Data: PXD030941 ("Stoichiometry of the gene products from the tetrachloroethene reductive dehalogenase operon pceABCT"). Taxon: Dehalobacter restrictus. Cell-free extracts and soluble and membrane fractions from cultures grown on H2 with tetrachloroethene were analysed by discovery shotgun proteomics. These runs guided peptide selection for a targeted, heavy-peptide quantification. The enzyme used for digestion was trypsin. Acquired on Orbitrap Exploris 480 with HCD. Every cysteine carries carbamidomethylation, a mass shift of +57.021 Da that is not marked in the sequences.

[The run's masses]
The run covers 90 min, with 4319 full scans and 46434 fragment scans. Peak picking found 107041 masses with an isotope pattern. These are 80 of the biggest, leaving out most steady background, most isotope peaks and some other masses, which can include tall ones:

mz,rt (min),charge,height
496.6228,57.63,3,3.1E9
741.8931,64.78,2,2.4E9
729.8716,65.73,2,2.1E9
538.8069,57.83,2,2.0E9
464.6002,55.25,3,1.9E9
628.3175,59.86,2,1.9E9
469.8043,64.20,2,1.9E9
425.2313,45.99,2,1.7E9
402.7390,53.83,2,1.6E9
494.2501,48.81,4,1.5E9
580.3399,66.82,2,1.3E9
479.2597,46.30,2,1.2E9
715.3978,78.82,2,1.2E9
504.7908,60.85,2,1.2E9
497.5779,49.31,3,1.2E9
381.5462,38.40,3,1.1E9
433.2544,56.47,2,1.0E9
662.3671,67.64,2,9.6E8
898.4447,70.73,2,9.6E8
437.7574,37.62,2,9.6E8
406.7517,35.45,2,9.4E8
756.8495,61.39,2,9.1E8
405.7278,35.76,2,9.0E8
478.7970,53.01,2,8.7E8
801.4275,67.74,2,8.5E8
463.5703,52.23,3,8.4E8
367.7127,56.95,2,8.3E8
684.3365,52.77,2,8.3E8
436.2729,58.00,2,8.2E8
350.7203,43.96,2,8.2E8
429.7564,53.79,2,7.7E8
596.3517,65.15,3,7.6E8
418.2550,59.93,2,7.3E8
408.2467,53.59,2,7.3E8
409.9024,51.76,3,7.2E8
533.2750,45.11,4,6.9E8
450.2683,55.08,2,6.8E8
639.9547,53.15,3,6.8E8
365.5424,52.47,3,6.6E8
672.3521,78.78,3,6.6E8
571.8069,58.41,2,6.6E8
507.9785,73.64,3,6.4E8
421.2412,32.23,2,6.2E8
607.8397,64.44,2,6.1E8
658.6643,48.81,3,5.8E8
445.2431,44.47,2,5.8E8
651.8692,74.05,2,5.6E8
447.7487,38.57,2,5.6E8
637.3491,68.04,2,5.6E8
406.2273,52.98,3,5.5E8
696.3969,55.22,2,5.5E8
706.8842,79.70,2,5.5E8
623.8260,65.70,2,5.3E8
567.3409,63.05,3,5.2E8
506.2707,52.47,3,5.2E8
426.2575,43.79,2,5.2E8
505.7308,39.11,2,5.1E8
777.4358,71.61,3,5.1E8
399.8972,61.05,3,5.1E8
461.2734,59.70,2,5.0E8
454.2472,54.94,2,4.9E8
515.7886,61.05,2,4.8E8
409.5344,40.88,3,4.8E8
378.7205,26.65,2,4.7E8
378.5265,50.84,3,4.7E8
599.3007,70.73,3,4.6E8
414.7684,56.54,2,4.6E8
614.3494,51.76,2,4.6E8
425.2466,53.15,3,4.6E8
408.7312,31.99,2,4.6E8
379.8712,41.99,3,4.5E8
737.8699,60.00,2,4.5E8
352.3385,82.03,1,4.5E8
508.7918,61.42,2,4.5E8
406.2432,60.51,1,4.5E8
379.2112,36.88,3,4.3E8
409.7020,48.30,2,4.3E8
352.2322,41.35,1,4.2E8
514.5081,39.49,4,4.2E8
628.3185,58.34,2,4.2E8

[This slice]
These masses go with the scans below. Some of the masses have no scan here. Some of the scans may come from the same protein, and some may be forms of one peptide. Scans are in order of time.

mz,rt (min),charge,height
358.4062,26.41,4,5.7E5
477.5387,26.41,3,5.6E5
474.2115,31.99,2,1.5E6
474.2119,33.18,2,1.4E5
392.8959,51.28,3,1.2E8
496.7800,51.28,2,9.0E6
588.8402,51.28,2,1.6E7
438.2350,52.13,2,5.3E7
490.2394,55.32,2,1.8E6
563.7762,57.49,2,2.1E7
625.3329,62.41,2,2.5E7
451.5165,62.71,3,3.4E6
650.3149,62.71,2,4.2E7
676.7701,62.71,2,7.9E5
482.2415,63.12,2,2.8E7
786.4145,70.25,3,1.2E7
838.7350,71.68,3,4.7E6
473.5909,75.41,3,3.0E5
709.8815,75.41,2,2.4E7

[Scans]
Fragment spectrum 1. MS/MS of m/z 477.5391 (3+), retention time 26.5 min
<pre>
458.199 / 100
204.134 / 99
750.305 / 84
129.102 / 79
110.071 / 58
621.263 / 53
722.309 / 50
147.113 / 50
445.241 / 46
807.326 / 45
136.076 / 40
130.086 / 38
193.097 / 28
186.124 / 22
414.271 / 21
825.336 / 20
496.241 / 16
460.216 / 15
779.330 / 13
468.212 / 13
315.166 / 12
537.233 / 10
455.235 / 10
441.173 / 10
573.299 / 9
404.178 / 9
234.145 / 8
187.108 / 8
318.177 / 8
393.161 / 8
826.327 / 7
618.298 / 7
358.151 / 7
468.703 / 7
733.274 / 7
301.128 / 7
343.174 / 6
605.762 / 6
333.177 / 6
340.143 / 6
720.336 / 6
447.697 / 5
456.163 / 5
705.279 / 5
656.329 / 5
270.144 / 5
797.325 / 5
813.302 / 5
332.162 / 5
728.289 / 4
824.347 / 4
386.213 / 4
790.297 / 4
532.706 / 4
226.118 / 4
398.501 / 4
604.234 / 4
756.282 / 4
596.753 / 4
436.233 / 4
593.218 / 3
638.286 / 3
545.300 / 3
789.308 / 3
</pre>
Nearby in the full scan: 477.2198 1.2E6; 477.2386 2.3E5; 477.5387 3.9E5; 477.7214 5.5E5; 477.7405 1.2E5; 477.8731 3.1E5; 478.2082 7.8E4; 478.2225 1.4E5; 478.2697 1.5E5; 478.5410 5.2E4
Potential peptides:
- GYHSCAHYHGNK, 95%
Protein: Citrate synthase (GQ588_13430, A0A857DME7)
What each peak is:
<pre>
458.199 / 100 ?
204.134 / 99 ?
750.305 / 84 ?
129.102 / 79 y1-H2O
110.071 / 58 imm. H
621.263 / 53 ?
722.309 / 50 ?
147.113 / 50 y1
445.241 / 46 ?
807.326 / 45 ?
136.076 / 40 imm. Y
130.086 / 38 y1-NH3
193.097 / 28 a2
186.124 / 22 ?
414.271 / 21 ?
825.336 / 20 ?
496.241 / 16 ?
460.216 / 15 ?
779.330 / 13 ?
468.212 / 13 ?
315.166 / 12 ?
537.233 / 10 y9++
455.235 / 10 y4
441.173 / 10 ?
573.299 / 9 ?
404.178 / 9 y10+++
234.145 / 8 ?
187.108 / 8 ?
318.177 / 8 y3
393.161 / 8 ?
826.327 / 7 ?
618.298 / 7 y5
358.151 / 7 b3
468.703 / 7 ?
733.274 / 7 ?
301.128 / 7 ?
343.174 / 6 ?
605.762 / 6 y10++
333.177 / 6 ?
340.143 / 6 b3-H2O
720.336 / 6 ?
447.697 / 5 ?
456.163 / 5 int. HSCA
705.279 / 5 ?
656.329 / 5 ?
270.144 / 5 ?
797.325 / 5 ?
813.302 / 5 b7
332.162 / 5 ?
728.289 / 4 ?
824.347 / 4 ?
386.213 / 4 ?
790.297 / 4 ?
532.706 / 4 ?
226.118 / 4 ?
398.501 / 4 ?
604.234 / 4 ?
756.282 / 4 ?
596.753 / 4 y10-H2O++
436.233 / 4 ?
593.218 / 3 ?
638.286 / 3 ?
545.300 / 3 ?
789.308 / 3 ?
</pre>

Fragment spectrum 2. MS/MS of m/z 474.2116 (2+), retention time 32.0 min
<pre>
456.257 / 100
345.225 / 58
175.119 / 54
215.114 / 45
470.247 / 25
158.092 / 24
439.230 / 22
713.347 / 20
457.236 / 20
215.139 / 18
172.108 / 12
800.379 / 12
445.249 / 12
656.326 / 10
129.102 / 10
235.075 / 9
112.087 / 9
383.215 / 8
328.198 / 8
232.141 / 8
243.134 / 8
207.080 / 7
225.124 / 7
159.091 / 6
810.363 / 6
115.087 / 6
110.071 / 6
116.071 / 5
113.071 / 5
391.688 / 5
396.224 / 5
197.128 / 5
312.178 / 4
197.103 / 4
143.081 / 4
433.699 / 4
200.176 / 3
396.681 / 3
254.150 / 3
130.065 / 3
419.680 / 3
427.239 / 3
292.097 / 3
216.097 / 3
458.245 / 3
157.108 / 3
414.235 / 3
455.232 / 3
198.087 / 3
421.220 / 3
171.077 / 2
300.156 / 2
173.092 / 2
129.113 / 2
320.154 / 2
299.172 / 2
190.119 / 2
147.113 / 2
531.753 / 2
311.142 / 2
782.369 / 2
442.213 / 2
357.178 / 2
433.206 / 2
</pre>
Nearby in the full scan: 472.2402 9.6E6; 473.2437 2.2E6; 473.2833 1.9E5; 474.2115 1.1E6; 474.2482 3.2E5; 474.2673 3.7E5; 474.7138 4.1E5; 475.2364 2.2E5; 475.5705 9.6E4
Potential peptides:
- M[Oxidation]SGWSAHR, 99%
Protein: Citrate synthase (GQ588_13430, A0A857DME7)
What each peak is:
<pre>
456.257 / 100 ?
345.225 / 58 ?
175.119 / 54 y1
215.114 / 45 ?
470.247 / 25 y4
158.092 / 24 y1-NH3
439.230 / 22 ?
713.347 / 20 y6
457.236 / 20 ?
215.139 / 18 ?
172.108 / 12 ?
800.379 / 12 y7
445.249 / 12 ?
656.326 / 10 y5
129.102 / 10 ?
235.075 / 9 b2
112.087 / 9 imm. R-NH3
383.215 / 8 y3
328.198 / 8 ?
232.141 / 8 ?
243.134 / 8 ?
207.080 / 7 a2
225.124 / 7 ?
159.091 / 6 imm. W
810.363 / 6 ?
115.087 / 6 ?
110.071 / 6 imm. H
116.071 / 5 ?
113.071 / 5 ?
391.688 / 5 y7-H2O++
396.224 / 5 ?
197.128 / 5 ?
312.178 / 4 y2
197.103 / 4 ?
143.081 / 4 ?
433.699 / 4 ?
200.176 / 3 ?
396.681 / 3 ?
254.150 / 3 ?
130.065 / 3 ?
419.680 / 3 ?
427.239 / 3 ?
292.097 / 3 b3
216.097 / 3 ?
458.245 / 3 ?
157.108 / 3 y1-H2O
414.235 / 3 ?
455.232 / 3 ?
198.087 / 3 ?
421.220 / 3 ?
171.077 / 2 b2-CH4SO
300.156 / 2 ?
173.092 / 2 ?
129.113 / 2 imm. R
320.154 / 2 y5-NH3++
299.172 / 2 ?
190.119 / 2 ?
147.113 / 2 ?
531.753 / 2 ?
311.142 / 2 ?
782.369 / 2 y7-H2O
442.213 / 2 precursor-CH4SO++
357.178 / 2 y6++
433.206 / 2 ?
</pre>

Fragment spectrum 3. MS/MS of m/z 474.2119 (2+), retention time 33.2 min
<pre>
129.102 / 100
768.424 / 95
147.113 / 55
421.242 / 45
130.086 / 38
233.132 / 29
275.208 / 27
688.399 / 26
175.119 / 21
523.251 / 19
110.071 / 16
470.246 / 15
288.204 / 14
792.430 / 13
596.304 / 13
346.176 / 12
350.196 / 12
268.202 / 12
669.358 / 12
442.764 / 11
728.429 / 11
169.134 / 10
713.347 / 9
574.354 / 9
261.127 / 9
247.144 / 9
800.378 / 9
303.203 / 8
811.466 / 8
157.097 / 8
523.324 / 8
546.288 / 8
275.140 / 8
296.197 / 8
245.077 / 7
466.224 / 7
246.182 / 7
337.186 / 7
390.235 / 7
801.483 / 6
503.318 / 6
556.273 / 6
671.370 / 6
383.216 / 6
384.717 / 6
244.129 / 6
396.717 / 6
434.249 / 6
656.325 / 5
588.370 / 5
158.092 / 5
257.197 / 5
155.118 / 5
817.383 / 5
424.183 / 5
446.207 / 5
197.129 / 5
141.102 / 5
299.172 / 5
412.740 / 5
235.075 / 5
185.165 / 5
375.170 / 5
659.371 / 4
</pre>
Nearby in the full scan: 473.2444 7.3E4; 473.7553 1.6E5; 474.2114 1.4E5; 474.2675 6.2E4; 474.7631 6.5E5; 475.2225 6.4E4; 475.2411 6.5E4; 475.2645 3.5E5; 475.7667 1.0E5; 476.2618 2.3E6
The same precursor as scan 2. Recurring here: scan 2's b2, y1, y3, y4, y5, y6 and y7.
Potential peptides:
- M[Oxidation]SGWSAHR, 90%
Protein: Citrate synthase (GQ588_13430, A0A857DME7)
What each peak is:
<pre>
129.102 / 100 ?
768.424 / 95 ?
147.113 / 55 ?
421.242 / 45 ?
130.086 / 38 ?
233.132 / 29 ?
275.208 / 27 ?
688.399 / 26 ?
175.119 / 21 y1
523.251 / 19 ?
110.071 / 16 imm. H
470.246 / 15 y4
288.204 / 14 ?
792.430 / 13 ?
596.304 / 13 ?
346.176 / 12 ?
350.196 / 12 ?
268.202 / 12 ?
669.358 / 12 ?
442.764 / 11 ?
728.429 / 11 ?
169.134 / 10 ?
713.347 / 9 y6
574.354 / 9 ?
261.127 / 9 ?
247.144 / 9 ?
800.378 / 9 y7
303.203 / 8 ?
811.466 / 8 ?
157.097 / 8 ?
523.324 / 8 ?
546.288 / 8 ?
275.140 / 8 ?
296.197 / 8 ?
245.077 / 7 ?
466.224 / 7 ?
246.182 / 7 ?
337.186 / 7 ?
390.235 / 7 ?
801.483 / 6 ?
503.318 / 6 ?
556.273 / 6 ?
671.370 / 6 ?
383.216 / 6 y3
384.717 / 6 ?
244.129 / 6 ?
396.717 / 6 ?
434.249 / 6 ?
656.325 / 5 y5
588.370 / 5 ?
158.092 / 5 y1-NH3
257.197 / 5 ?
155.118 / 5 ?
817.383 / 5 ?
424.183 / 5 ?
446.207 / 5 ?
197.129 / 5 ?
141.102 / 5 ?
299.172 / 5 ?
412.740 / 5 ?
235.075 / 5 b2
185.165 / 5 ?
375.170 / 5 ?
659.371 / 4 ?
</pre>
Further peaks fit a co-eluting peptide: M[Oxidation]LNAIDKK, charge 2, m/z 474.76; its peaks: y1 = 147.113, b2 = 261.127, y2 = 275.208, b3 = 375.170, y3 = 390.235, b4 = 446.207, y4 = 503.318, y5 = 574.354, y6 = 688.399, y7 = 801.483

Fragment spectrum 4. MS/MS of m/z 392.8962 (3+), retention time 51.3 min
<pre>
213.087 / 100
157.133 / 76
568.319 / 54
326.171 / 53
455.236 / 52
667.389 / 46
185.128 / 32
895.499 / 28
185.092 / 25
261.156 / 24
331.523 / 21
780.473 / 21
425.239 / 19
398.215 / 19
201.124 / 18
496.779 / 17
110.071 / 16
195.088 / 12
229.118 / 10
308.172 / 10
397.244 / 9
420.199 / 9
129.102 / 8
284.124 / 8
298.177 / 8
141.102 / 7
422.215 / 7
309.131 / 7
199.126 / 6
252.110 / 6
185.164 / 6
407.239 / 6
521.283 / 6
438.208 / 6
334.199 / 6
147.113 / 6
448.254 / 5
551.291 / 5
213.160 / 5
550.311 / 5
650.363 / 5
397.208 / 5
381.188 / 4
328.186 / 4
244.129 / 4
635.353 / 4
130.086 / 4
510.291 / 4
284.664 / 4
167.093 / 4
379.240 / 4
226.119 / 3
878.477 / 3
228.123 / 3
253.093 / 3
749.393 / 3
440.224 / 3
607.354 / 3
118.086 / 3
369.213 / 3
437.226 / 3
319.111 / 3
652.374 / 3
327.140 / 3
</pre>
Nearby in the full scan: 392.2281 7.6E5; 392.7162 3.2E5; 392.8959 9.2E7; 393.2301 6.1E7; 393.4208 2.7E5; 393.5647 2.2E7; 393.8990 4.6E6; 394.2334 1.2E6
Potential peptides:
- LAPDIVLGHNK, 99%
Protein: Citrate synthase (GQ588_13430, A0A857DME7)
What each peak is:
<pre>
213.087 / 100 int. PD
157.133 / 76 a2
568.319 / 54 y5
326.171 / 53 int. PDI
455.236 / 52 y4
667.389 / 46 y6
185.128 / 32 b2
895.499 / 28 y8
185.092 / 25 int. PD-CO
261.156 / 24 y2
331.523 / 21 y9+++
780.473 / 21 y7
425.239 / 19 int. PDIV
398.215 / 19 y3
201.124 / 18 int. DI-CO
496.779 / 17 y9++
110.071 / 16 imm. H
195.088 / 12 int. GH
229.118 / 10 int. DI
308.172 / 10 int. LGH
397.244 / 9 ?
420.199 / 9 ?
129.102 / 8 y1-H2O
284.124 / 8 int. APD
298.177 / 8 ?
141.102 / 7 ?
422.215 / 7 int. LGHN
309.131 / 7 int. GHN
199.126 / 6 ?
252.110 / 6 int. HN
185.164 / 6 int. IV-CO
407.239 / 6 int. VLGH
521.283 / 6 ?
438.208 / 6 y4-NH3
334.199 / 6 y6++
147.113 / 6 y1
448.254 / 5 y8++
551.291 / 5 y5-NH3
213.160 / 5 int. IV
550.311 / 5 ?
650.363 / 5 y6-NH3
397.208 / 5 b4
381.188 / 4 y3-NH3
328.186 / 4 int. DIV
244.129 / 4 y2-NH3
635.353 / 4 ?
130.086 / 4 y1-NH3
510.291 / 4 b5
284.664 / 4 y5++
167.093 / 4 int. GH-CO
379.240 / 4 ?
226.119 / 3 ?
878.477 / 3 y8-NH3
228.123 / 3 y4++
253.093 / 3 ?
749.393 / 3 ?
440.224 / 3 ?
607.354 / 3 ?
118.086 / 3 ?
369.213 / 3 a4
437.226 / 3 y4-H2O
319.111 / 3 ?
652.374 / 3 ?
327.140 / 3 ?
</pre>

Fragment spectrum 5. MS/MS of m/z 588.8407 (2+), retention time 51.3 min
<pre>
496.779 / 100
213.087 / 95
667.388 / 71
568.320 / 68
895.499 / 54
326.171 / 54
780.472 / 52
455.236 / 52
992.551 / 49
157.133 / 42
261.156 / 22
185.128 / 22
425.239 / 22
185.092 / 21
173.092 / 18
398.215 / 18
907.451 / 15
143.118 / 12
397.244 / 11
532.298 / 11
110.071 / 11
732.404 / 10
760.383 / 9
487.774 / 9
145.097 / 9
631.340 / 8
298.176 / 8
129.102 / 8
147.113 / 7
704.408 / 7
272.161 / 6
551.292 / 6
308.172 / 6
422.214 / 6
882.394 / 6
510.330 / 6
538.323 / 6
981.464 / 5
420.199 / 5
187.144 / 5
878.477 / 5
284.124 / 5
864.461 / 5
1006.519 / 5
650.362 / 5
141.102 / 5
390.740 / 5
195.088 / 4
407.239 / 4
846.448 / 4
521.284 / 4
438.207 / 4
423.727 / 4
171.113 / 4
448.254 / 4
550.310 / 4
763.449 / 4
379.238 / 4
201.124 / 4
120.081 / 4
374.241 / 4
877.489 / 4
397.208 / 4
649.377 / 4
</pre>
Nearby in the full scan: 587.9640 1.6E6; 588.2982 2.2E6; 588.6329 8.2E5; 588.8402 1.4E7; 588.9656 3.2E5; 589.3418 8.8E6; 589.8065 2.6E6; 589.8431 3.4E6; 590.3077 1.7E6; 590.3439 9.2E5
Same neutral mass as scan 4, in a different charge state and at about the same time. Recurring here: scan 4's y3, y4, y5, y6, y7, y8, y8++ and y9++.
Potential peptides:
- LAPDIVLGHNK, 99%
Protein: Citrate synthase (GQ588_13430, A0A857DME7)
What each peak is:
<pre>
496.779 / 100 y9++
213.087 / 95 int. PD
667.388 / 71 y6
568.320 / 68 y5
895.499 / 54 y8
326.171 / 54 int. PDI
780.472 / 52 y7
455.236 / 52 y4
992.551 / 49 y9
157.133 / 42 a2
261.156 / 22 y2
185.128 / 22 b2
425.239 / 22 int. PDIV
185.092 / 21 int. PD-CO
173.092 / 18 ?
398.215 / 18 y3
907.451 / 15 ?
143.118 / 12 int. LG-CO
397.244 / 11 ?
532.298 / 11 y10++
110.071 / 11 imm. H
732.404 / 10 ?
760.383 / 9 ?
487.774 / 9 y9-H2O++
145.097 / 9 ?
631.340 / 8 ?
298.176 / 8 ?
129.102 / 8 y1-H2O
147.113 / 7 y1
704.408 / 7 ?
272.161 / 6 ?
551.292 / 6 y5-NH3
308.172 / 6 int. LGH
422.214 / 6 int. LGHN
882.394 / 6 ?
510.330 / 6 ?
538.323 / 6 int. PDIVL
981.464 / 5 ?
420.199 / 5 ?
187.144 / 5 ?
878.477 / 5 y8-NH3
284.124 / 5 int. APD
864.461 / 5 ?
1006.519 / 5 ?
650.362 / 5 y6-NH3
141.102 / 5 ?
390.740 / 5 y7++
195.088 / 4 int. GH
407.239 / 4 int. VLGH
846.448 / 4 ?
521.284 / 4 ?
438.207 / 4 y4-NH3
423.727 / 4 ?
171.113 / 4 int. LG
448.254 / 4 y8++
550.310 / 4 ?
763.449 / 4 y7-NH3
379.238 / 4 ?
201.124 / 4 ?
120.081 / 4 ?
374.241 / 4 ?
877.489 / 4 y8-H2O
397.208 / 4 b4
649.377 / 4 ?
</pre>
Further peaks fit a co-eluting peptide: TAVFEAADAGVK, charge 2, m/z 589.81; its peaks: b2 = 173.092, b3 = 272.161, y4 = 374.241, y7 = 631.340, y8 = 760.383, y9 = 907.451, y10 = 1006.519

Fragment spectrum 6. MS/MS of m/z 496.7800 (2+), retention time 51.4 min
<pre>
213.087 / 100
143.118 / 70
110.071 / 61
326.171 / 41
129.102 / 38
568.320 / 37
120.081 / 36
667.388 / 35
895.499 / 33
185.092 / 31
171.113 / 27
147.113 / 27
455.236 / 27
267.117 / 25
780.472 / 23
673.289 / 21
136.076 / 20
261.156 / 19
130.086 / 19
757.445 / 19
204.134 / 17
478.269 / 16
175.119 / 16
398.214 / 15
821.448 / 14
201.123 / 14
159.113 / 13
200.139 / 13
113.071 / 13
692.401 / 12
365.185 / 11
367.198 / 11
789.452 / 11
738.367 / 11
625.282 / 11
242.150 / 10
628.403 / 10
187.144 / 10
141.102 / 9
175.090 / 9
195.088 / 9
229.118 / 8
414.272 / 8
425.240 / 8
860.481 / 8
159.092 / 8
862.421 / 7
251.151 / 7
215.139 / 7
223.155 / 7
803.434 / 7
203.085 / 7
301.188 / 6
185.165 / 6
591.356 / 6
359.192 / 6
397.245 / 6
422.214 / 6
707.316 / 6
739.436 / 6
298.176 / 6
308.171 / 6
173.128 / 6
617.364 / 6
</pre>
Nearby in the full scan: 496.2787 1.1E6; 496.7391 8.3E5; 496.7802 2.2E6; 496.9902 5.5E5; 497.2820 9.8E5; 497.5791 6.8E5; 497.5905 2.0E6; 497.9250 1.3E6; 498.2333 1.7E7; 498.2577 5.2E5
Compared with scan 4, this peptide measures about 184.12 Da lighter. The two peak together, so the shorter may have broken off the longer in the ion source. The peaks in common include scan 4's y1, y2, y3, y4, y5, y6, y7 and y8. Shifted by that mass: scan 4's b4 to 213.087 (b2 here), b5 to 326.171 (b3 here).
Potential peptides:
- PDIVLGHNK, 99%
Protein: Citrate synthase (GQ588_13430, A0A857DME7)
What each peak is:
<pre>
213.087 / 100 b2
143.118 / 70 int. LG-CO
110.071 / 61 imm. H
326.171 / 41 b3
129.102 / 38 y1-H2O
568.320 / 37 y5
120.081 / 36 ?
667.388 / 35 y6
895.499 / 33 y8
185.092 / 31 a2
171.113 / 27 int. LG
147.113 / 27 y1
455.236 / 27 y4
267.117 / 25 ?
780.472 / 23 y7
673.289 / 21 ?
136.076 / 20 ?
261.156 / 19 y2
130.086 / 19 y1-NH3
757.445 / 19 ?
204.134 / 17 ?
478.269 / 16 ?
175.119 / 16 ?
398.214 / 15 y3
821.448 / 14 ?
201.123 / 14 int. DI-CO
159.113 / 13 ?
200.139 / 13 ?
113.071 / 13 ?
692.401 / 12 ?
365.185 / 11 ?
367.198 / 11 ?
789.452 / 11 ?
738.367 / 11 ?
625.282 / 11 ?
242.150 / 10 ?
628.403 / 10 ?
187.144 / 10 ?
141.102 / 9 ?
175.090 / 9 ?
195.088 / 9 int. GH
229.118 / 8 int. DI
414.272 / 8 ?
425.240 / 8 b4
860.481 / 8 ?
159.092 / 8 ?
862.421 / 7 ?
251.151 / 7 ?
215.139 / 7 ?
223.155 / 7 ?
803.434 / 7 ?
203.085 / 7 ?
301.188 / 6 ?
185.165 / 6 ?
591.356 / 6 ?
359.192 / 6 ?
397.245 / 6 a4
422.214 / 6 int. LGHN
707.316 / 6 ?
739.436 / 6 ?
298.176 / 6 a3
308.171 / 6 int. LGH
173.128 / 6 ?
617.364 / 6 ?
</pre>

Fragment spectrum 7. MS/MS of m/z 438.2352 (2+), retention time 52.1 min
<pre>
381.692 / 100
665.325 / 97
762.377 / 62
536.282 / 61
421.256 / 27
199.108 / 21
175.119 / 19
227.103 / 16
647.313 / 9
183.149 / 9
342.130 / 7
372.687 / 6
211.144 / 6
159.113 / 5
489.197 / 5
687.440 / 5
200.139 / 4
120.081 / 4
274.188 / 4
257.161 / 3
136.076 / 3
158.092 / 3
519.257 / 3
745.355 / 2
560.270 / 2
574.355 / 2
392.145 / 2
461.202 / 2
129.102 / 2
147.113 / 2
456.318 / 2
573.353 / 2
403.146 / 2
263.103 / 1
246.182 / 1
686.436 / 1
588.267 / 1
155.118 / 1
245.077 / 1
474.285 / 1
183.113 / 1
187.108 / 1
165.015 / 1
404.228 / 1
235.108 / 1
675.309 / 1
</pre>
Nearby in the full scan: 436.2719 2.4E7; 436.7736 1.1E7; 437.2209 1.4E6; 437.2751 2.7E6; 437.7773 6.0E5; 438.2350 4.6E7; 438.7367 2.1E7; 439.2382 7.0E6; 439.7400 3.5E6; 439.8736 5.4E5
Potential peptides:
- LPEDFVR, 99%
Protein: Citrate synthase (GQ588_13430, A0A857DME7)
What each peak is:
<pre>
381.692 / 100 y6++
665.325 / 97 y5
762.377 / 62 y6
536.282 / 61 y4
421.256 / 27 y3
199.108 / 21 int. PE-CO
175.119 / 19 y1
227.103 / 16 int. PE
647.313 / 9 y5-H2O
183.149 / 9 a2
342.130 / 7 int. PED
372.687 / 6 y6-H2O++
211.144 / 6 b2
159.113 / 5 ?
489.197 / 5 int. PEDF
687.440 / 5 ?
200.139 / 4 ?
120.081 / 4 imm. F
274.188 / 4 y2
257.161 / 3 y2-NH3
136.076 / 3 ?
158.092 / 3 y1-NH3
519.257 / 3 y4-NH3
745.355 / 2 y6-NH3
560.270 / 2 ?
574.355 / 2 ?
392.145 / 2 int. EDF
461.202 / 2 ?
129.102 / 2 ?
147.113 / 2 ?
456.318 / 2 ?
573.353 / 2 ?
403.146 / 2 ?
263.103 / 1 int. DF
246.182 / 1 ?
686.436 / 1 ?
588.267 / 1 int. PEDFV
155.118 / 1 ?
245.077 / 1 int. ED
474.285 / 1 ?
183.113 / 1 ?
187.108 / 1 ?
165.015 / 1 ?
404.228 / 1 y3-NH3
235.108 / 1 int. DF-CO
675.309 / 1 ?
</pre>

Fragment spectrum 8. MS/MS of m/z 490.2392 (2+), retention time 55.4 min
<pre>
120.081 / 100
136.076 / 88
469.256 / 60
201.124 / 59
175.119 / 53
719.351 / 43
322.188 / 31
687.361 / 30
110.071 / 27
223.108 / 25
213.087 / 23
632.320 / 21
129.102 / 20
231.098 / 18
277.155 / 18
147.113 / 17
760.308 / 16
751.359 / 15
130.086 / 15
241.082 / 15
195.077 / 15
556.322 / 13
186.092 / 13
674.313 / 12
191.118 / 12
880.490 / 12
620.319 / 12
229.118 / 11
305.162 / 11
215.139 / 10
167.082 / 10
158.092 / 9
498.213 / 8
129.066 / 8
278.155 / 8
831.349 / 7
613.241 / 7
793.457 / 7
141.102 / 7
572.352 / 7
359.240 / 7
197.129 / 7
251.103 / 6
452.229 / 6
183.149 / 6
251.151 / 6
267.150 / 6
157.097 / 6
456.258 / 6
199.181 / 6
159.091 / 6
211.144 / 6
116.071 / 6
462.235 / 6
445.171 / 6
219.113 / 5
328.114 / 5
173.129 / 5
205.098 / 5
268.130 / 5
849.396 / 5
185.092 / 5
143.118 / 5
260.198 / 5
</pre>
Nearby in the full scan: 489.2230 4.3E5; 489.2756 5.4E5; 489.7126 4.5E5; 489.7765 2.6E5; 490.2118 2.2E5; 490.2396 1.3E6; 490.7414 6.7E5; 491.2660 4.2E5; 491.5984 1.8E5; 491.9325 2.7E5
Potential peptides:
- DIMNM[Oxidation]LAR, 90%
Protein: Citrate synthase (GQ588_13430, A0A857DME7)
What each peak is:
<pre>
120.081 / 100 ?
136.076 / 88 ?
469.256 / 60 ?
201.124 / 59 a2
175.119 / 53 y1
719.351 / 43 ?
322.188 / 31 ?
687.361 / 30 y6-CH4SO
110.071 / 27 ?
223.108 / 25 ?
213.087 / 23 ?
632.320 / 21 ?
129.102 / 20 ?
231.098 / 18 ?
277.155 / 18 ?
147.113 / 17 ?
760.308 / 16 ?
751.359 / 15 y6
130.086 / 15 ?
241.082 / 15 ?
195.077 / 15 ?
556.322 / 13 y5-CH4SO
186.092 / 13 ?
674.313 / 12 ?
191.118 / 12 ?
880.490 / 12 ?
620.319 / 12 y5
229.118 / 11 b2
305.162 / 11 ?
215.139 / 10 ?
167.082 / 10 ?
158.092 / 9 y1-NH3
498.213 / 8 ?
129.066 / 8 ?
278.155 / 8 ?
831.349 / 7 ?
613.241 / 7 ?
793.457 / 7 ?
141.102 / 7 ?
572.352 / 7 ?
359.240 / 7 y3
197.129 / 7 ?
251.103 / 6 ?
452.229 / 6 ?
183.149 / 6 ?
251.151 / 6 ?
267.150 / 6 ?
157.097 / 6 ?
456.258 / 6 ?
199.181 / 6 ?
159.091 / 6 ?
211.144 / 6 ?
116.071 / 6 ?
462.235 / 6 ?
445.171 / 6 ?
219.113 / 5 ?
328.114 / 5 ?
173.129 / 5 ?
205.098 / 5 ?
268.130 / 5 ?
849.396 / 5 ?
185.092 / 5 ?
143.118 / 5 ?
260.198 / 5 ?
</pre>
Further peaks fit a co-eluting peptide: FAFDCYR, charge 2, m/z 489.71; its peaks: b2 = 219.113, y3 = 498.213, y4 = 613.241, y5 = 760.308, y6 = 831.349

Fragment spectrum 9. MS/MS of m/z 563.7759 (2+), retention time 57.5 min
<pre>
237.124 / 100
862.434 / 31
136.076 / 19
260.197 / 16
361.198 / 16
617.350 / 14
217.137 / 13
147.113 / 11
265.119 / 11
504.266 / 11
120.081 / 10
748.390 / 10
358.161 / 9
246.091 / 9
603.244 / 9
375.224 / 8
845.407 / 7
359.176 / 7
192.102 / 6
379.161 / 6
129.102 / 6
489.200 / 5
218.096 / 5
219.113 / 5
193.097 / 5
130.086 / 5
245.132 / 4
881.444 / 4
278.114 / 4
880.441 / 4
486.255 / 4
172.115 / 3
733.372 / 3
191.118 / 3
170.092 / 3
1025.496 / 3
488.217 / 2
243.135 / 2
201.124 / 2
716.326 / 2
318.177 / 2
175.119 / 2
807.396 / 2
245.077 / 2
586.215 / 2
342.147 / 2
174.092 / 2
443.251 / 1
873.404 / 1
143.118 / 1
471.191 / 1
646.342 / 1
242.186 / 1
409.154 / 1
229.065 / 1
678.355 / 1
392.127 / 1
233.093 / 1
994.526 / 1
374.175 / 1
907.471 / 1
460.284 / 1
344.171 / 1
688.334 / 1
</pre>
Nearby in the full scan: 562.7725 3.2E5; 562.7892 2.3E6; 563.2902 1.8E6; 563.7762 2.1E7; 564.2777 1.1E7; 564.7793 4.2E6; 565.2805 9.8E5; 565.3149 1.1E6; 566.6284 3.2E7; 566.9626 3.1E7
Potential peptides:
- TYNMLEDIK, 99%
Protein: Citrate synthase (GQ588_13430, A0A857DME7)
What each peak is:
<pre>
237.124 / 100 a2
862.434 / 31 y7
136.076 / 19 imm. Y
260.197 / 16 y2
361.198 / 16 ?
617.350 / 14 y5
217.137 / 13 int. ML-CO
147.113 / 11 y1
265.119 / 11 b2
504.266 / 11 y4
120.081 / 10 ?
748.390 / 10 y6
358.161 / 9 int. LED
246.091 / 9 int. NM
603.244 / 9 ?
375.224 / 8 y3
845.407 / 7 y7-NH3
359.176 / 7 int. NML
192.102 / 6 ?
379.161 / 6 b3
129.102 / 6 y1-H2O
489.200 / 5 int. MLED
218.096 / 5 int. NM-CO
219.113 / 5 ?
193.097 / 5 ?
130.086 / 5 y1-NH3
245.132 / 4 int. ML
881.444 / 4 ?
278.114 / 4 int. YN
880.441 / 4 ?
486.255 / 4 y4-H2O
172.115 / 3 ?
733.372 / 3 ?
191.118 / 3 ?
170.092 / 3 ?
1025.496 / 3 y8
488.217 / 2 int. NMLE
243.135 / 2 int. LE
201.124 / 2 ?
716.326 / 2 ?
318.177 / 2 ?
175.119 / 2 ?
807.396 / 2 ?
245.077 / 2 int. ED
586.215 / 2 ?
342.147 / 2 ?
174.092 / 2 ?
443.251 / 1 ?
873.404 / 1 ?
143.118 / 1 ?
471.191 / 1 ?
646.342 / 1 ?
242.186 / 1 y2-H2O
409.154 / 1 int. YNM
229.065 / 1 ?
678.355 / 1 ?
392.127 / 1 ?
233.093 / 1 ?
994.526 / 1 ?
374.175 / 1 int. MLE
907.471 / 1 ?
460.284 / 1 ?
344.171 / 1 ?
688.334 / 1 ?
</pre>

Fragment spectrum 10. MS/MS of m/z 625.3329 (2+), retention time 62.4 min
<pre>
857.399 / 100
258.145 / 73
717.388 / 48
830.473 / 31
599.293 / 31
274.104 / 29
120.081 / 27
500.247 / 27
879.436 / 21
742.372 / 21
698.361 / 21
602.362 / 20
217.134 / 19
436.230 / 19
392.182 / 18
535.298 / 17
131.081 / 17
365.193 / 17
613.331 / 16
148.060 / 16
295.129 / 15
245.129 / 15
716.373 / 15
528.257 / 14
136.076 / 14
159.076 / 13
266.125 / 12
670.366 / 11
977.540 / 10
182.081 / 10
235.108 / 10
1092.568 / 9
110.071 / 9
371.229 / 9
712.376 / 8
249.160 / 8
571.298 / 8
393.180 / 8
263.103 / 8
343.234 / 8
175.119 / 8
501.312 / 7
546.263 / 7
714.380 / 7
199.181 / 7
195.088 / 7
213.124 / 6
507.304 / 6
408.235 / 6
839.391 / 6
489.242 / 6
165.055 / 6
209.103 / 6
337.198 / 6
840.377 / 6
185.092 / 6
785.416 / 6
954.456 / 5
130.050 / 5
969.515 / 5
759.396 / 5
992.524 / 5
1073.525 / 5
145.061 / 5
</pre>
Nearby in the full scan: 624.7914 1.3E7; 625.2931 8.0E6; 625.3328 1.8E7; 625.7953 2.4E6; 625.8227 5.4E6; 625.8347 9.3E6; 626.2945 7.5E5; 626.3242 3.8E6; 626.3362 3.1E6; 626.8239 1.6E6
Potential peptides:
- SGLIYGIGHAVY, 99%
Protein: Citrate synthase (GQ588_13430, A0A857DME7)
What each peak is:
<pre>
857.399 / 100 ?
258.145 / 73 b3
717.388 / 48 ?
830.473 / 31 ?
599.293 / 31 ?
274.104 / 29 ?
120.081 / 27 ?
500.247 / 27 ?
879.436 / 21 y8
742.372 / 21 ?
698.361 / 21 ?
602.362 / 20 ?
217.134 / 19 ?
436.230 / 19 ?
392.182 / 18 ?
535.298 / 17 ?
131.081 / 17 ?
365.193 / 17 ?
613.331 / 16 ?
148.060 / 16 ?
295.129 / 15 ?
245.129 / 15 ?
716.373 / 15 y7
528.257 / 14 ?
136.076 / 14 imm. Y
159.076 / 13 ?
266.125 / 12 ?
670.366 / 11 ?
977.540 / 10 ?
182.081 / 10 y1
235.108 / 10 ?
1092.568 / 9 ?
110.071 / 9 imm. H
371.229 / 9 b4
712.376 / 8 ?
249.160 / 8 ?
571.298 / 8 ?
393.180 / 8 ?
263.103 / 8 ?
343.234 / 8 a4
175.119 / 8 ?
501.312 / 7 ?
546.263 / 7 y5
714.380 / 7 ?
199.181 / 7 ?
195.088 / 7 ?
213.124 / 6 ?
507.304 / 6 ?
408.235 / 6 ?
839.391 / 6 ?
489.242 / 6 y4
165.055 / 6 ?
209.103 / 6 ?
337.198 / 6 ?
840.377 / 6 ?
185.092 / 6 ?
785.416 / 6 ?
954.456 / 5 ?
130.050 / 5 ?
969.515 / 5 b10
759.396 / 5 ?
992.524 / 5 y9
1073.525 / 5 ?
145.061 / 5 b2
</pre>

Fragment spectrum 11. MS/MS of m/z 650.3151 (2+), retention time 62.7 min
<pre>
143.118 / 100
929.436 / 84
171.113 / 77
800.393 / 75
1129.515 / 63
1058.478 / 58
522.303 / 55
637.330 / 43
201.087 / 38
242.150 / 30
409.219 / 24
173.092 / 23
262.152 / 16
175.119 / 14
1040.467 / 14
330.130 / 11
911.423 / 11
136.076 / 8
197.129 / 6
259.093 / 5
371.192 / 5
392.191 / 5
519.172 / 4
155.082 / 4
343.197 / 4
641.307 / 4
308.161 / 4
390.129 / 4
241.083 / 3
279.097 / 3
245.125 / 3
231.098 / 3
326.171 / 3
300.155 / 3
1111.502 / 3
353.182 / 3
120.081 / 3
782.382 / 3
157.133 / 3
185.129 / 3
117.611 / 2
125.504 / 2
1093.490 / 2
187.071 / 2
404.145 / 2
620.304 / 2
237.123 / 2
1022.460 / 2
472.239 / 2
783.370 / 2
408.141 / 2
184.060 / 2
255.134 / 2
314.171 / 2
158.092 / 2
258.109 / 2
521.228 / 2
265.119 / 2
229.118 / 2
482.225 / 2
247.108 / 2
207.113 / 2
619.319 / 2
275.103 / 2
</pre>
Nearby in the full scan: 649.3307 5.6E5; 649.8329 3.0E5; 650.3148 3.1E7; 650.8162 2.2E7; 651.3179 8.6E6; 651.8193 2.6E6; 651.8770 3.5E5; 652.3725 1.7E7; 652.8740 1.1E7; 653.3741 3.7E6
Potential peptides:
- GLAEEYDLFSR, 99%
Protein: Citrate synthase (GQ588_13430, A0A857DME7)
What each peak is:
<pre>
143.118 / 100 a2
929.436 / 84 y7
171.113 / 77 b2
800.393 / 75 y6
1129.515 / 63 y9
1058.478 / 58 y8
522.303 / 55 y4
637.330 / 43 y5
201.087 / 38 int. AE
242.150 / 30 b3
409.219 / 24 y3
173.092 / 23 int. AE-CO
262.152 / 16 y2
175.119 / 14 y1
1040.467 / 14 y8-H2O
330.130 / 11 int. AEE
911.423 / 11 y7-H2O
136.076 / 8 imm. Y
197.129 / 6 ?
259.093 / 5 int. EE
371.192 / 5 b4
392.191 / 5 y3-NH3
519.172 / 4 ?
155.082 / 4 ?
343.197 / 4 a4
641.307 / 4 precursor-H2O++
308.161 / 4 ?
390.129 / 4 int. EYD-H2O
241.083 / 3 int. EE-H2O
279.097 / 3 int. YD
245.125 / 3 y2-NH3
231.098 / 3 int. EE-CO
326.171 / 3 ?
300.155 / 3 ?
1111.502 / 3 y9-H2O
353.182 / 3 b4-H2O
120.081 / 3 imm. F
782.382 / 3 y6-H2O
157.133 / 3 int. LA-CO
185.129 / 3 int. LA
117.611 / 2 ?
125.504 / 2 ?
1093.490 / 2 ?
187.071 / 2 ?
404.145 / 2 ?
620.304 / 2 y5-NH3
237.123 / 2 ?
1022.460 / 2 ?
472.239 / 2 ?
783.370 / 2 y6-NH3
408.141 / 2 int. EYD
184.060 / 2 ?
255.134 / 2 ?
314.171 / 2 int. LAE
158.092 / 2 y1-NH3
258.109 / 2 ?
521.228 / 2 y8-NH3++
265.119 / 2 ?
229.118 / 2 int. DL
482.225 / 2 b5-H2O
247.108 / 2 ?
207.113 / 2 ?
619.319 / 2 y5-H2O
275.103 / 2 ?
</pre>

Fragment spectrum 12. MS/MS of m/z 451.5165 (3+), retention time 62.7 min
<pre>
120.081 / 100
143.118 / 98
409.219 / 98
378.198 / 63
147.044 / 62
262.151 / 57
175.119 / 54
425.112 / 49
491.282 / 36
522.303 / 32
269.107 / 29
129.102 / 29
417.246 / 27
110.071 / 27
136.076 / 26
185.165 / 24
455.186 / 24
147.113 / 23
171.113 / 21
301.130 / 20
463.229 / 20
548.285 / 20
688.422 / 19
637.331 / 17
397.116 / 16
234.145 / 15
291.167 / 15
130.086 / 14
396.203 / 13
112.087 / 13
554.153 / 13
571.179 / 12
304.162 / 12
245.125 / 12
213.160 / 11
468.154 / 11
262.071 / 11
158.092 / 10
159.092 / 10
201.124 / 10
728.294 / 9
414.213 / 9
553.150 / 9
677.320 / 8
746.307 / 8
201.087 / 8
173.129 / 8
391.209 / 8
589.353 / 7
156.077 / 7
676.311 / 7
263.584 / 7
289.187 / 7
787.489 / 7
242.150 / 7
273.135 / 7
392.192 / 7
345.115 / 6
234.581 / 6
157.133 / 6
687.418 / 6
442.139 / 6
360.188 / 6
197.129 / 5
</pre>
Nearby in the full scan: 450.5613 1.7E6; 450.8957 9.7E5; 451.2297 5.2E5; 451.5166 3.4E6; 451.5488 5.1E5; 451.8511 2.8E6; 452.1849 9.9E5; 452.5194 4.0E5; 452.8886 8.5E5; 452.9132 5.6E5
Relative to scan 11, the neutral mass is about 52.91 Da heavier. Recurring here: scan 11's b2, b3, y1, y2, y3, y4 and y5.
Potential peptides:
- GLAEEYDLFSR + an iron(III) ion in place of three protons (+52.911 Da) (site open), 90%
Protein: Citrate synthase (GQ588_13430, A0A857DME7)
What each peak is:
<pre>
120.081 / 100 imm. F
143.118 / 98 a2
409.219 / 98 y3
378.198 / 63 ?
147.044 / 62 ?
262.151 / 57 y2
175.119 / 54 y1
425.112 / 49 ?
491.282 / 36 ?
522.303 / 32 y4
269.107 / 29 ?
129.102 / 29 ?
417.246 / 27 ?
110.071 / 27 ?
136.076 / 26 imm. Y
185.165 / 24 ?
455.186 / 24 ?
147.113 / 23 ?
171.113 / 21 b2
301.130 / 20 ?
463.229 / 20 ?
548.285 / 20 ?
688.422 / 19 ?
637.331 / 17 y5
397.116 / 16 ?
234.145 / 15 ?
291.167 / 15 ?
130.086 / 14 ?
396.203 / 13 ?
112.087 / 13 imm. R-NH3
554.153 / 13 ?
571.179 / 12 ?
304.162 / 12 ?
245.125 / 12 y2-NH3
213.160 / 11 ?
468.154 / 11 ?
262.071 / 11 ?
158.092 / 10 y1-NH3
159.092 / 10 ?
201.124 / 10 ?
728.294 / 9 ?
414.213 / 9 ?
553.150 / 9 b5
677.320 / 8 ?
746.307 / 8 ?
201.087 / 8 ?
173.129 / 8 ?
391.209 / 8 y3-H2O
589.353 / 7 ?
156.077 / 7 ?
676.311 / 7 ?
263.584 / 7 ?
289.187 / 7 ?
787.489 / 7 ?
242.150 / 7 b3
273.135 / 7 ?
392.192 / 7 y3-NH3
345.115 / 6 ?
234.581 / 6 ?
157.133 / 6 ?
687.418 / 6 ?
442.139 / 6 ?
360.188 / 6 ?
197.129 / 5 ?
</pre>

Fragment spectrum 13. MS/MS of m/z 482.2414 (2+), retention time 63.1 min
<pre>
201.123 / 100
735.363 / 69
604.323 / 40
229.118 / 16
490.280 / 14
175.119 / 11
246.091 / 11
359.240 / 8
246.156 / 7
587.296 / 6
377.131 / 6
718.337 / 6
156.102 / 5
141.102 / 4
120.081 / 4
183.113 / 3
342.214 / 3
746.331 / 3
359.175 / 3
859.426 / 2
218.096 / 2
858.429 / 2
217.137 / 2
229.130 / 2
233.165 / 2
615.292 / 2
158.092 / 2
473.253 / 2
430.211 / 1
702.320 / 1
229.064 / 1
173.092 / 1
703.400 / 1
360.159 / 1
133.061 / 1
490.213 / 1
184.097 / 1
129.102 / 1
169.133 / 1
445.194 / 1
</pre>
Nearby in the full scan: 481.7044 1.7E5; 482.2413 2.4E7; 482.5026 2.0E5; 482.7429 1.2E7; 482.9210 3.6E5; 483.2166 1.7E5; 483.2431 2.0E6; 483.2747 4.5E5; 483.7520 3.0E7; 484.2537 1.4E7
Against scan 8, the neutral mass is about 16.00 Da lighter. Recurring here: that scan's b2, y1 and y3. Shifted by that mass: scan 8's y5 to 604.323, y6 to 735.363.
Potential peptides:
- DIMNMLAR, 99%
Protein: Citrate synthase (GQ588_13430, A0A857DME7)
What each peak is:
<pre>
201.123 / 100 a2
735.363 / 69 y6
604.323 / 40 y5
229.118 / 16 b2
490.280 / 14 y4
175.119 / 11 y1
246.091 / 11 int. MN
359.240 / 8 y3
246.156 / 7 y2
587.296 / 6 y5-NH3
377.131 / 6 int. MNM
718.337 / 6 ?
156.102 / 5 ?
141.102 / 4 ?
120.081 / 4 ?
183.113 / 3 ?
342.214 / 3 y3-NH3
746.331 / 3 ?
359.175 / 3 int. IMN
859.426 / 2 ?
218.096 / 2 int. MN-CO
858.429 / 2 ?
217.137 / 2 ?
229.130 / 2 y2-NH3
233.165 / 2 ?
615.292 / 2 ?
158.092 / 2 y1-NH3
473.253 / 2 y4-NH3
430.211 / 1 int. NMLA
702.320 / 1 ?
229.064 / 1 ?
173.092 / 1 ?
703.400 / 1 ?
360.159 / 1 b3
133.061 / 1 ?
490.213 / 1 int. IMNM
184.097 / 1 ?
129.102 / 1 ?
169.133 / 1 ?
445.194 / 1 ?
</pre>

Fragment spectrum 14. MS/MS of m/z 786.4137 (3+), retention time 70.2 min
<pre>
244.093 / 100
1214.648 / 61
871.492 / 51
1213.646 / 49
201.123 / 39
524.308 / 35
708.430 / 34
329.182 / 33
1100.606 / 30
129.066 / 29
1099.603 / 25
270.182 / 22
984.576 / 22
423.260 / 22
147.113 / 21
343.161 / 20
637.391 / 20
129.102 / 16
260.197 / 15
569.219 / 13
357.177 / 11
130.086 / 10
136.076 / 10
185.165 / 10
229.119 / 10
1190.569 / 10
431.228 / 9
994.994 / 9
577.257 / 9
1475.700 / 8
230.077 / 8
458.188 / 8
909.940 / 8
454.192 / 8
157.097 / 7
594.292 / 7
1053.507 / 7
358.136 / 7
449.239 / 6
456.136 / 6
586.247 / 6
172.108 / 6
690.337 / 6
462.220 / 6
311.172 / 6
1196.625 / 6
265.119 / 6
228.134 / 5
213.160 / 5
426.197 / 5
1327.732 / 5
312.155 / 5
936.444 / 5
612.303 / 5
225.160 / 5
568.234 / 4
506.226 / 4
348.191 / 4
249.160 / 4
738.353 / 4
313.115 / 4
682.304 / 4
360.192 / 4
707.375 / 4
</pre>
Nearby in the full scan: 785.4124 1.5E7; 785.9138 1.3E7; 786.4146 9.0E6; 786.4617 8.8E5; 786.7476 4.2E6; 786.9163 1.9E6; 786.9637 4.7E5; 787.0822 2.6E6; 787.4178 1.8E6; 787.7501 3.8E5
Potential peptides:
- GVLVGLTEIGEVHSYIIDEGEK, 99%
Protein: Citrate synthase (GQ588_13430, A0A857DME7)
What each peak is:
<pre>
244.093 / 100 ?
1214.648 / 61 ?
871.492 / 51 ?
1213.646 / 49 ?
201.123 / 39 ?
524.308 / 35 ?
708.430 / 34 ?
329.182 / 33 ?
1100.606 / 30 ?
129.066 / 29 ?
1099.603 / 25 ?
270.182 / 22 b3
984.576 / 22 ?
423.260 / 22 ?
147.113 / 21 y1
343.161 / 20 ?
637.391 / 20 ?
129.102 / 16 a2
260.197 / 15 ?
569.219 / 13 ?
357.177 / 11 ?
130.086 / 10 y1-NH3
136.076 / 10 imm. Y
185.165 / 10 ?
229.119 / 10 ?
1190.569 / 10 y10
431.228 / 9 ?
994.994 / 9 y18++
577.257 / 9 ?
1475.700 / 8 y13
230.077 / 8 ?
458.188 / 8 ?
909.940 / 8 y16++
454.192 / 8 ?
157.097 / 7 b2
594.292 / 7 ?
1053.507 / 7 y9
358.136 / 7 ?
449.239 / 6 ?
456.136 / 6 ?
586.247 / 6 ?
172.108 / 6 ?
690.337 / 6 y6
462.220 / 6 y4
311.172 / 6 ?
1196.625 / 6 ?
265.119 / 6 ?
228.134 / 5 ?
213.160 / 5 ?
426.197 / 5 ?
1327.732 / 5 ?
312.155 / 5 ?
936.444 / 5 ?
612.303 / 5 ?
225.160 / 5 ?
568.234 / 4 ?
506.226 / 4 ?
348.191 / 4 ?
249.160 / 4 ?
738.353 / 4 y13++
313.115 / 4 ?
682.304 / 4 ?
360.192 / 4 ?
707.375 / 4 ?
</pre>

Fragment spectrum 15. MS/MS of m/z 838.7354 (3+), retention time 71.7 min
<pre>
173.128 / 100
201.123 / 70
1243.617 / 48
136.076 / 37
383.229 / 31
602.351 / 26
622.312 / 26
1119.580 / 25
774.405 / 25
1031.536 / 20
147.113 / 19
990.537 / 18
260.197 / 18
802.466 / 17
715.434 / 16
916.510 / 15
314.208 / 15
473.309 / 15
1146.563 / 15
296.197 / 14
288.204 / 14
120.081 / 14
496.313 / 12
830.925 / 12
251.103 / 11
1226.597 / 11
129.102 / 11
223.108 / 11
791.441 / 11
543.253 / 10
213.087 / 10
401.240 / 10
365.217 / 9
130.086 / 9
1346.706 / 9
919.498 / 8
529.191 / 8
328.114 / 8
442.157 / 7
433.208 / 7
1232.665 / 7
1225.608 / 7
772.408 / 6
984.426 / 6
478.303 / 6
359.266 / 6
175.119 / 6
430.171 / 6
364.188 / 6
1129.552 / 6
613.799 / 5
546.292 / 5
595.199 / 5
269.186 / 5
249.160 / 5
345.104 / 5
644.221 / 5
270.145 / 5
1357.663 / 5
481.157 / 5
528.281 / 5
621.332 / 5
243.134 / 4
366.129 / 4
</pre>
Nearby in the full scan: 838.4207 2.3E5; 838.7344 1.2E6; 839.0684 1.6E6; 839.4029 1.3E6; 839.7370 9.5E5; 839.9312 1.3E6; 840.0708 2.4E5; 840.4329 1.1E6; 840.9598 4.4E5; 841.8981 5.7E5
Potential peptides:
- SILSLYSYDDNPDDNSIENVLK, 99%
Protein: Citrate synthase (GQ588_13430, A0A857DME7)
What each peak is:
<pre>
173.128 / 100 a2
201.123 / 70 b2
1243.617 / 48 y11
136.076 / 37 imm. Y
383.229 / 31 b4-H2O
602.351 / 26 y5
622.312 / 26 y11++
1119.580 / 25 ?
774.405 / 25 ?
1031.536 / 20 y9
147.113 / 19 y1
990.537 / 18 ?
260.197 / 18 y2
802.466 / 17 y7
715.434 / 16 y6
916.510 / 15 y8
314.208 / 15 b3
473.309 / 15 y4
1146.563 / 15 y10
296.197 / 14 b3-H2O
288.204 / 14 ?
120.081 / 14 ?
496.313 / 12 b5-H2O
830.925 / 12 ?
251.103 / 11 int. YS
1226.597 / 11 y11-NH3
129.102 / 11 y1-H2O
223.108 / 11 int. YS-CO
791.441 / 11 ?
543.253 / 10 ?
213.087 / 10 int. PD
401.240 / 10 b4
365.217 / 9 ?
130.086 / 9 y1-NH3
1346.706 / 9 ?
919.498 / 8 ?
529.191 / 8 int. YSYD
328.114 / 8 int. PDD
442.157 / 7 int. DDNP
433.208 / 7 ?
1232.665 / 7 ?
1225.608 / 7 y11-H2O
772.408 / 6 ?
984.426 / 6 ?
478.303 / 6 ?
359.266 / 6 y3
175.119 / 6 ?
430.171 / 6 ?
364.188 / 6 int. SLY
1129.552 / 6 ?
613.799 / 5 y11-NH3++
546.292 / 5 ?
595.199 / 5 ?
269.186 / 5 ?
249.160 / 5 ?
345.104 / 5 int. DDN
644.221 / 5 ?
270.145 / 5 ?
1357.663 / 5 y12
481.157 / 5 int. SYDD
528.281 / 5 ?
621.332 / 5 ?
243.134 / 4 int. IE
366.129 / 4 int. SYD
</pre>

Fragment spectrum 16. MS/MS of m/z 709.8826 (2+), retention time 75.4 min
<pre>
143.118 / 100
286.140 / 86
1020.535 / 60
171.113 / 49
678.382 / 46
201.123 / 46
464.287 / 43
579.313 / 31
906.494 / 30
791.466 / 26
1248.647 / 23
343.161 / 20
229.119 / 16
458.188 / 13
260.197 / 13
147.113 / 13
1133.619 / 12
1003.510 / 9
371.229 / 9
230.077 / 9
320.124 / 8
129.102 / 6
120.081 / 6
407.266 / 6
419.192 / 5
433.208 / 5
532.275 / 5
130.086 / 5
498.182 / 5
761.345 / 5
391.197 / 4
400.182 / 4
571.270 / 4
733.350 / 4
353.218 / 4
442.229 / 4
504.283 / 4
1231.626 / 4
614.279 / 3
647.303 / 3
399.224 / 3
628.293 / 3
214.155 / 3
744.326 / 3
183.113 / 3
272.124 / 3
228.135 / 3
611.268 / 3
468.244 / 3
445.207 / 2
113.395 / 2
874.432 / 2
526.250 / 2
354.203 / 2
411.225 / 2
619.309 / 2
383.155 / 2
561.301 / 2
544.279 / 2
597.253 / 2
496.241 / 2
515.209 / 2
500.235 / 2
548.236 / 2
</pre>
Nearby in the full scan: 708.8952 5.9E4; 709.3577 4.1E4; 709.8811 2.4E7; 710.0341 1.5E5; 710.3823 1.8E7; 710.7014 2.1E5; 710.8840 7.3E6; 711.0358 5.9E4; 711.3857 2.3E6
Potential peptides:
- GIDINDIVDGFIK, 99%
Protein: Citrate synthase (GQ588_13430, A0A857DME7)
What each peak is:
<pre>
143.118 / 100 a2
286.140 / 86 b3
1020.535 / 60 y9
171.113 / 49 b2
678.382 / 46 y6
201.123 / 46 int. ID-CO
464.287 / 43 y4
579.313 / 31 y5
906.494 / 30 y8
791.466 / 26 y7
1248.647 / 23 y11
343.161 / 20 int. DIN
229.119 / 16 int. ID
458.188 / 13 int. DIND
260.197 / 13 y2
147.113 / 13 y1
1133.619 / 12 y10
1003.510 / 9 y9-NH3
371.229 / 9 a4
230.077 / 9 int. ND
320.124 / 8 int. DGF
129.102 / 6 y1-H2O
120.081 / 6 imm. F
407.266 / 6 y3
419.192 / 5 int. VDGF
433.208 / 5 int. DGFI
532.275 / 5 ?
130.086 / 5 y1-NH3
498.182 / 5 ?
761.345 / 5 ?
391.197 / 4 ?
400.182 / 4 ?
571.270 / 4 ?
733.350 / 4 ?
353.218 / 4 ?
442.229 / 4 int. NDIV
504.283 / 4 ?
1231.626 / 4 y11-NH3
614.279 / 3 ?
647.303 / 3 ?
399.224 / 3 b4
628.293 / 3 b6
214.155 / 3 ?
744.326 / 3 ?
183.113 / 3 ?
272.124 / 3 int. VDG
228.135 / 3 int. IN
611.268 / 3 b6-NH3
468.244 / 3 ?
445.207 / 2 ?
113.395 / 2 ?
874.432 / 2 ?
526.250 / 2 ?
354.203 / 2 ?
411.225 / 2 ?
619.309 / 2 ?
383.155 / 2 ?
561.301 / 2 y5-H2O
544.279 / 2 ?
597.253 / 2 ?
496.241 / 2 b5-NH3
515.209 / 2 ?
500.235 / 2 ?
548.236 / 2 ?
</pre>

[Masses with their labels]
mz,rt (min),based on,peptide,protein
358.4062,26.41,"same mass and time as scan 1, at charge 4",GYHSCAHYHGNK,Citrate synthase (A0A857DME7)
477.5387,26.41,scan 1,GYHSCAHYHGNK,Citrate synthase (A0A857DME7)
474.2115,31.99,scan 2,M[Oxidation]SGWSAHR,Citrate synthase (A0A857DME7)
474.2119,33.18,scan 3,M[Oxidation]SGWSAHR,Citrate synthase (A0A857DME7)
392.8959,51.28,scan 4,LAPDIVLGHNK,Citrate synthase (A0A857DME7)
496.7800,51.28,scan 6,PDIVLGHNK,Citrate synthase (A0A857DME7)
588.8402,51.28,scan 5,LAPDIVLGHNK,Citrate synthase (A0A857DME7)
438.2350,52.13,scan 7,LPEDFVR,Citrate synthase (A0A857DME7)
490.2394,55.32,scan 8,DIMNM[Oxidation]LAR,Citrate synthase (A0A857DME7)
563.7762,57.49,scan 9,TYNMLEDIK,Citrate synthase (A0A857DME7)
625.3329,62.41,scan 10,SGLIYGIGHAVY,Citrate synthase (A0A857DME7)
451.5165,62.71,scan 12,GLAEEYDLFSR with an iron(III) ion in place of three protons (+52.911 Da) (unlocalised),Citrate synthase (A0A857DME7)
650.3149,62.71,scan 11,GLAEEYDLFSR,Citrate synthase (A0A857DME7)
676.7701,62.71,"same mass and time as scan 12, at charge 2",GLAEEYDLFSR with an iron(III) ion in place of three protons (+52.911 Da); the site is not settled,Citrate synthase (A0A857DME7)
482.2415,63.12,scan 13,DIMNMLAR,Citrate synthase (A0A857DME7)
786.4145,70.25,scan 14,GVLVGLTEIGEVHSYIIDEGEK,Citrate synthase (A0A857DME7)
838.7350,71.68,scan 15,SILSLYSYDDNPDDNSIENVLK,Citrate synthase (A0A857DME7)
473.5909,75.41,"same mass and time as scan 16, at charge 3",GIDINDIVDGFIK,Citrate synthase (A0A857DME7)
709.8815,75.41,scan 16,GIDINDIVDGFIK,Citrate synthase (A0A857DME7)

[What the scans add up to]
- Scans 1, 2, 3, 4, 5, 6, 7, 8, 9, 10, 11, 12, 13, 14, 15 and 16: 12 peptides of Citrate synthase (GQ588_13430, A0A857DME7). These scans cover residues 51-72, 83-95, 132-138, 148-177, 193-204, 292-300, 328-339, 361-371, 375-385 and 421-428 of its 459 residues.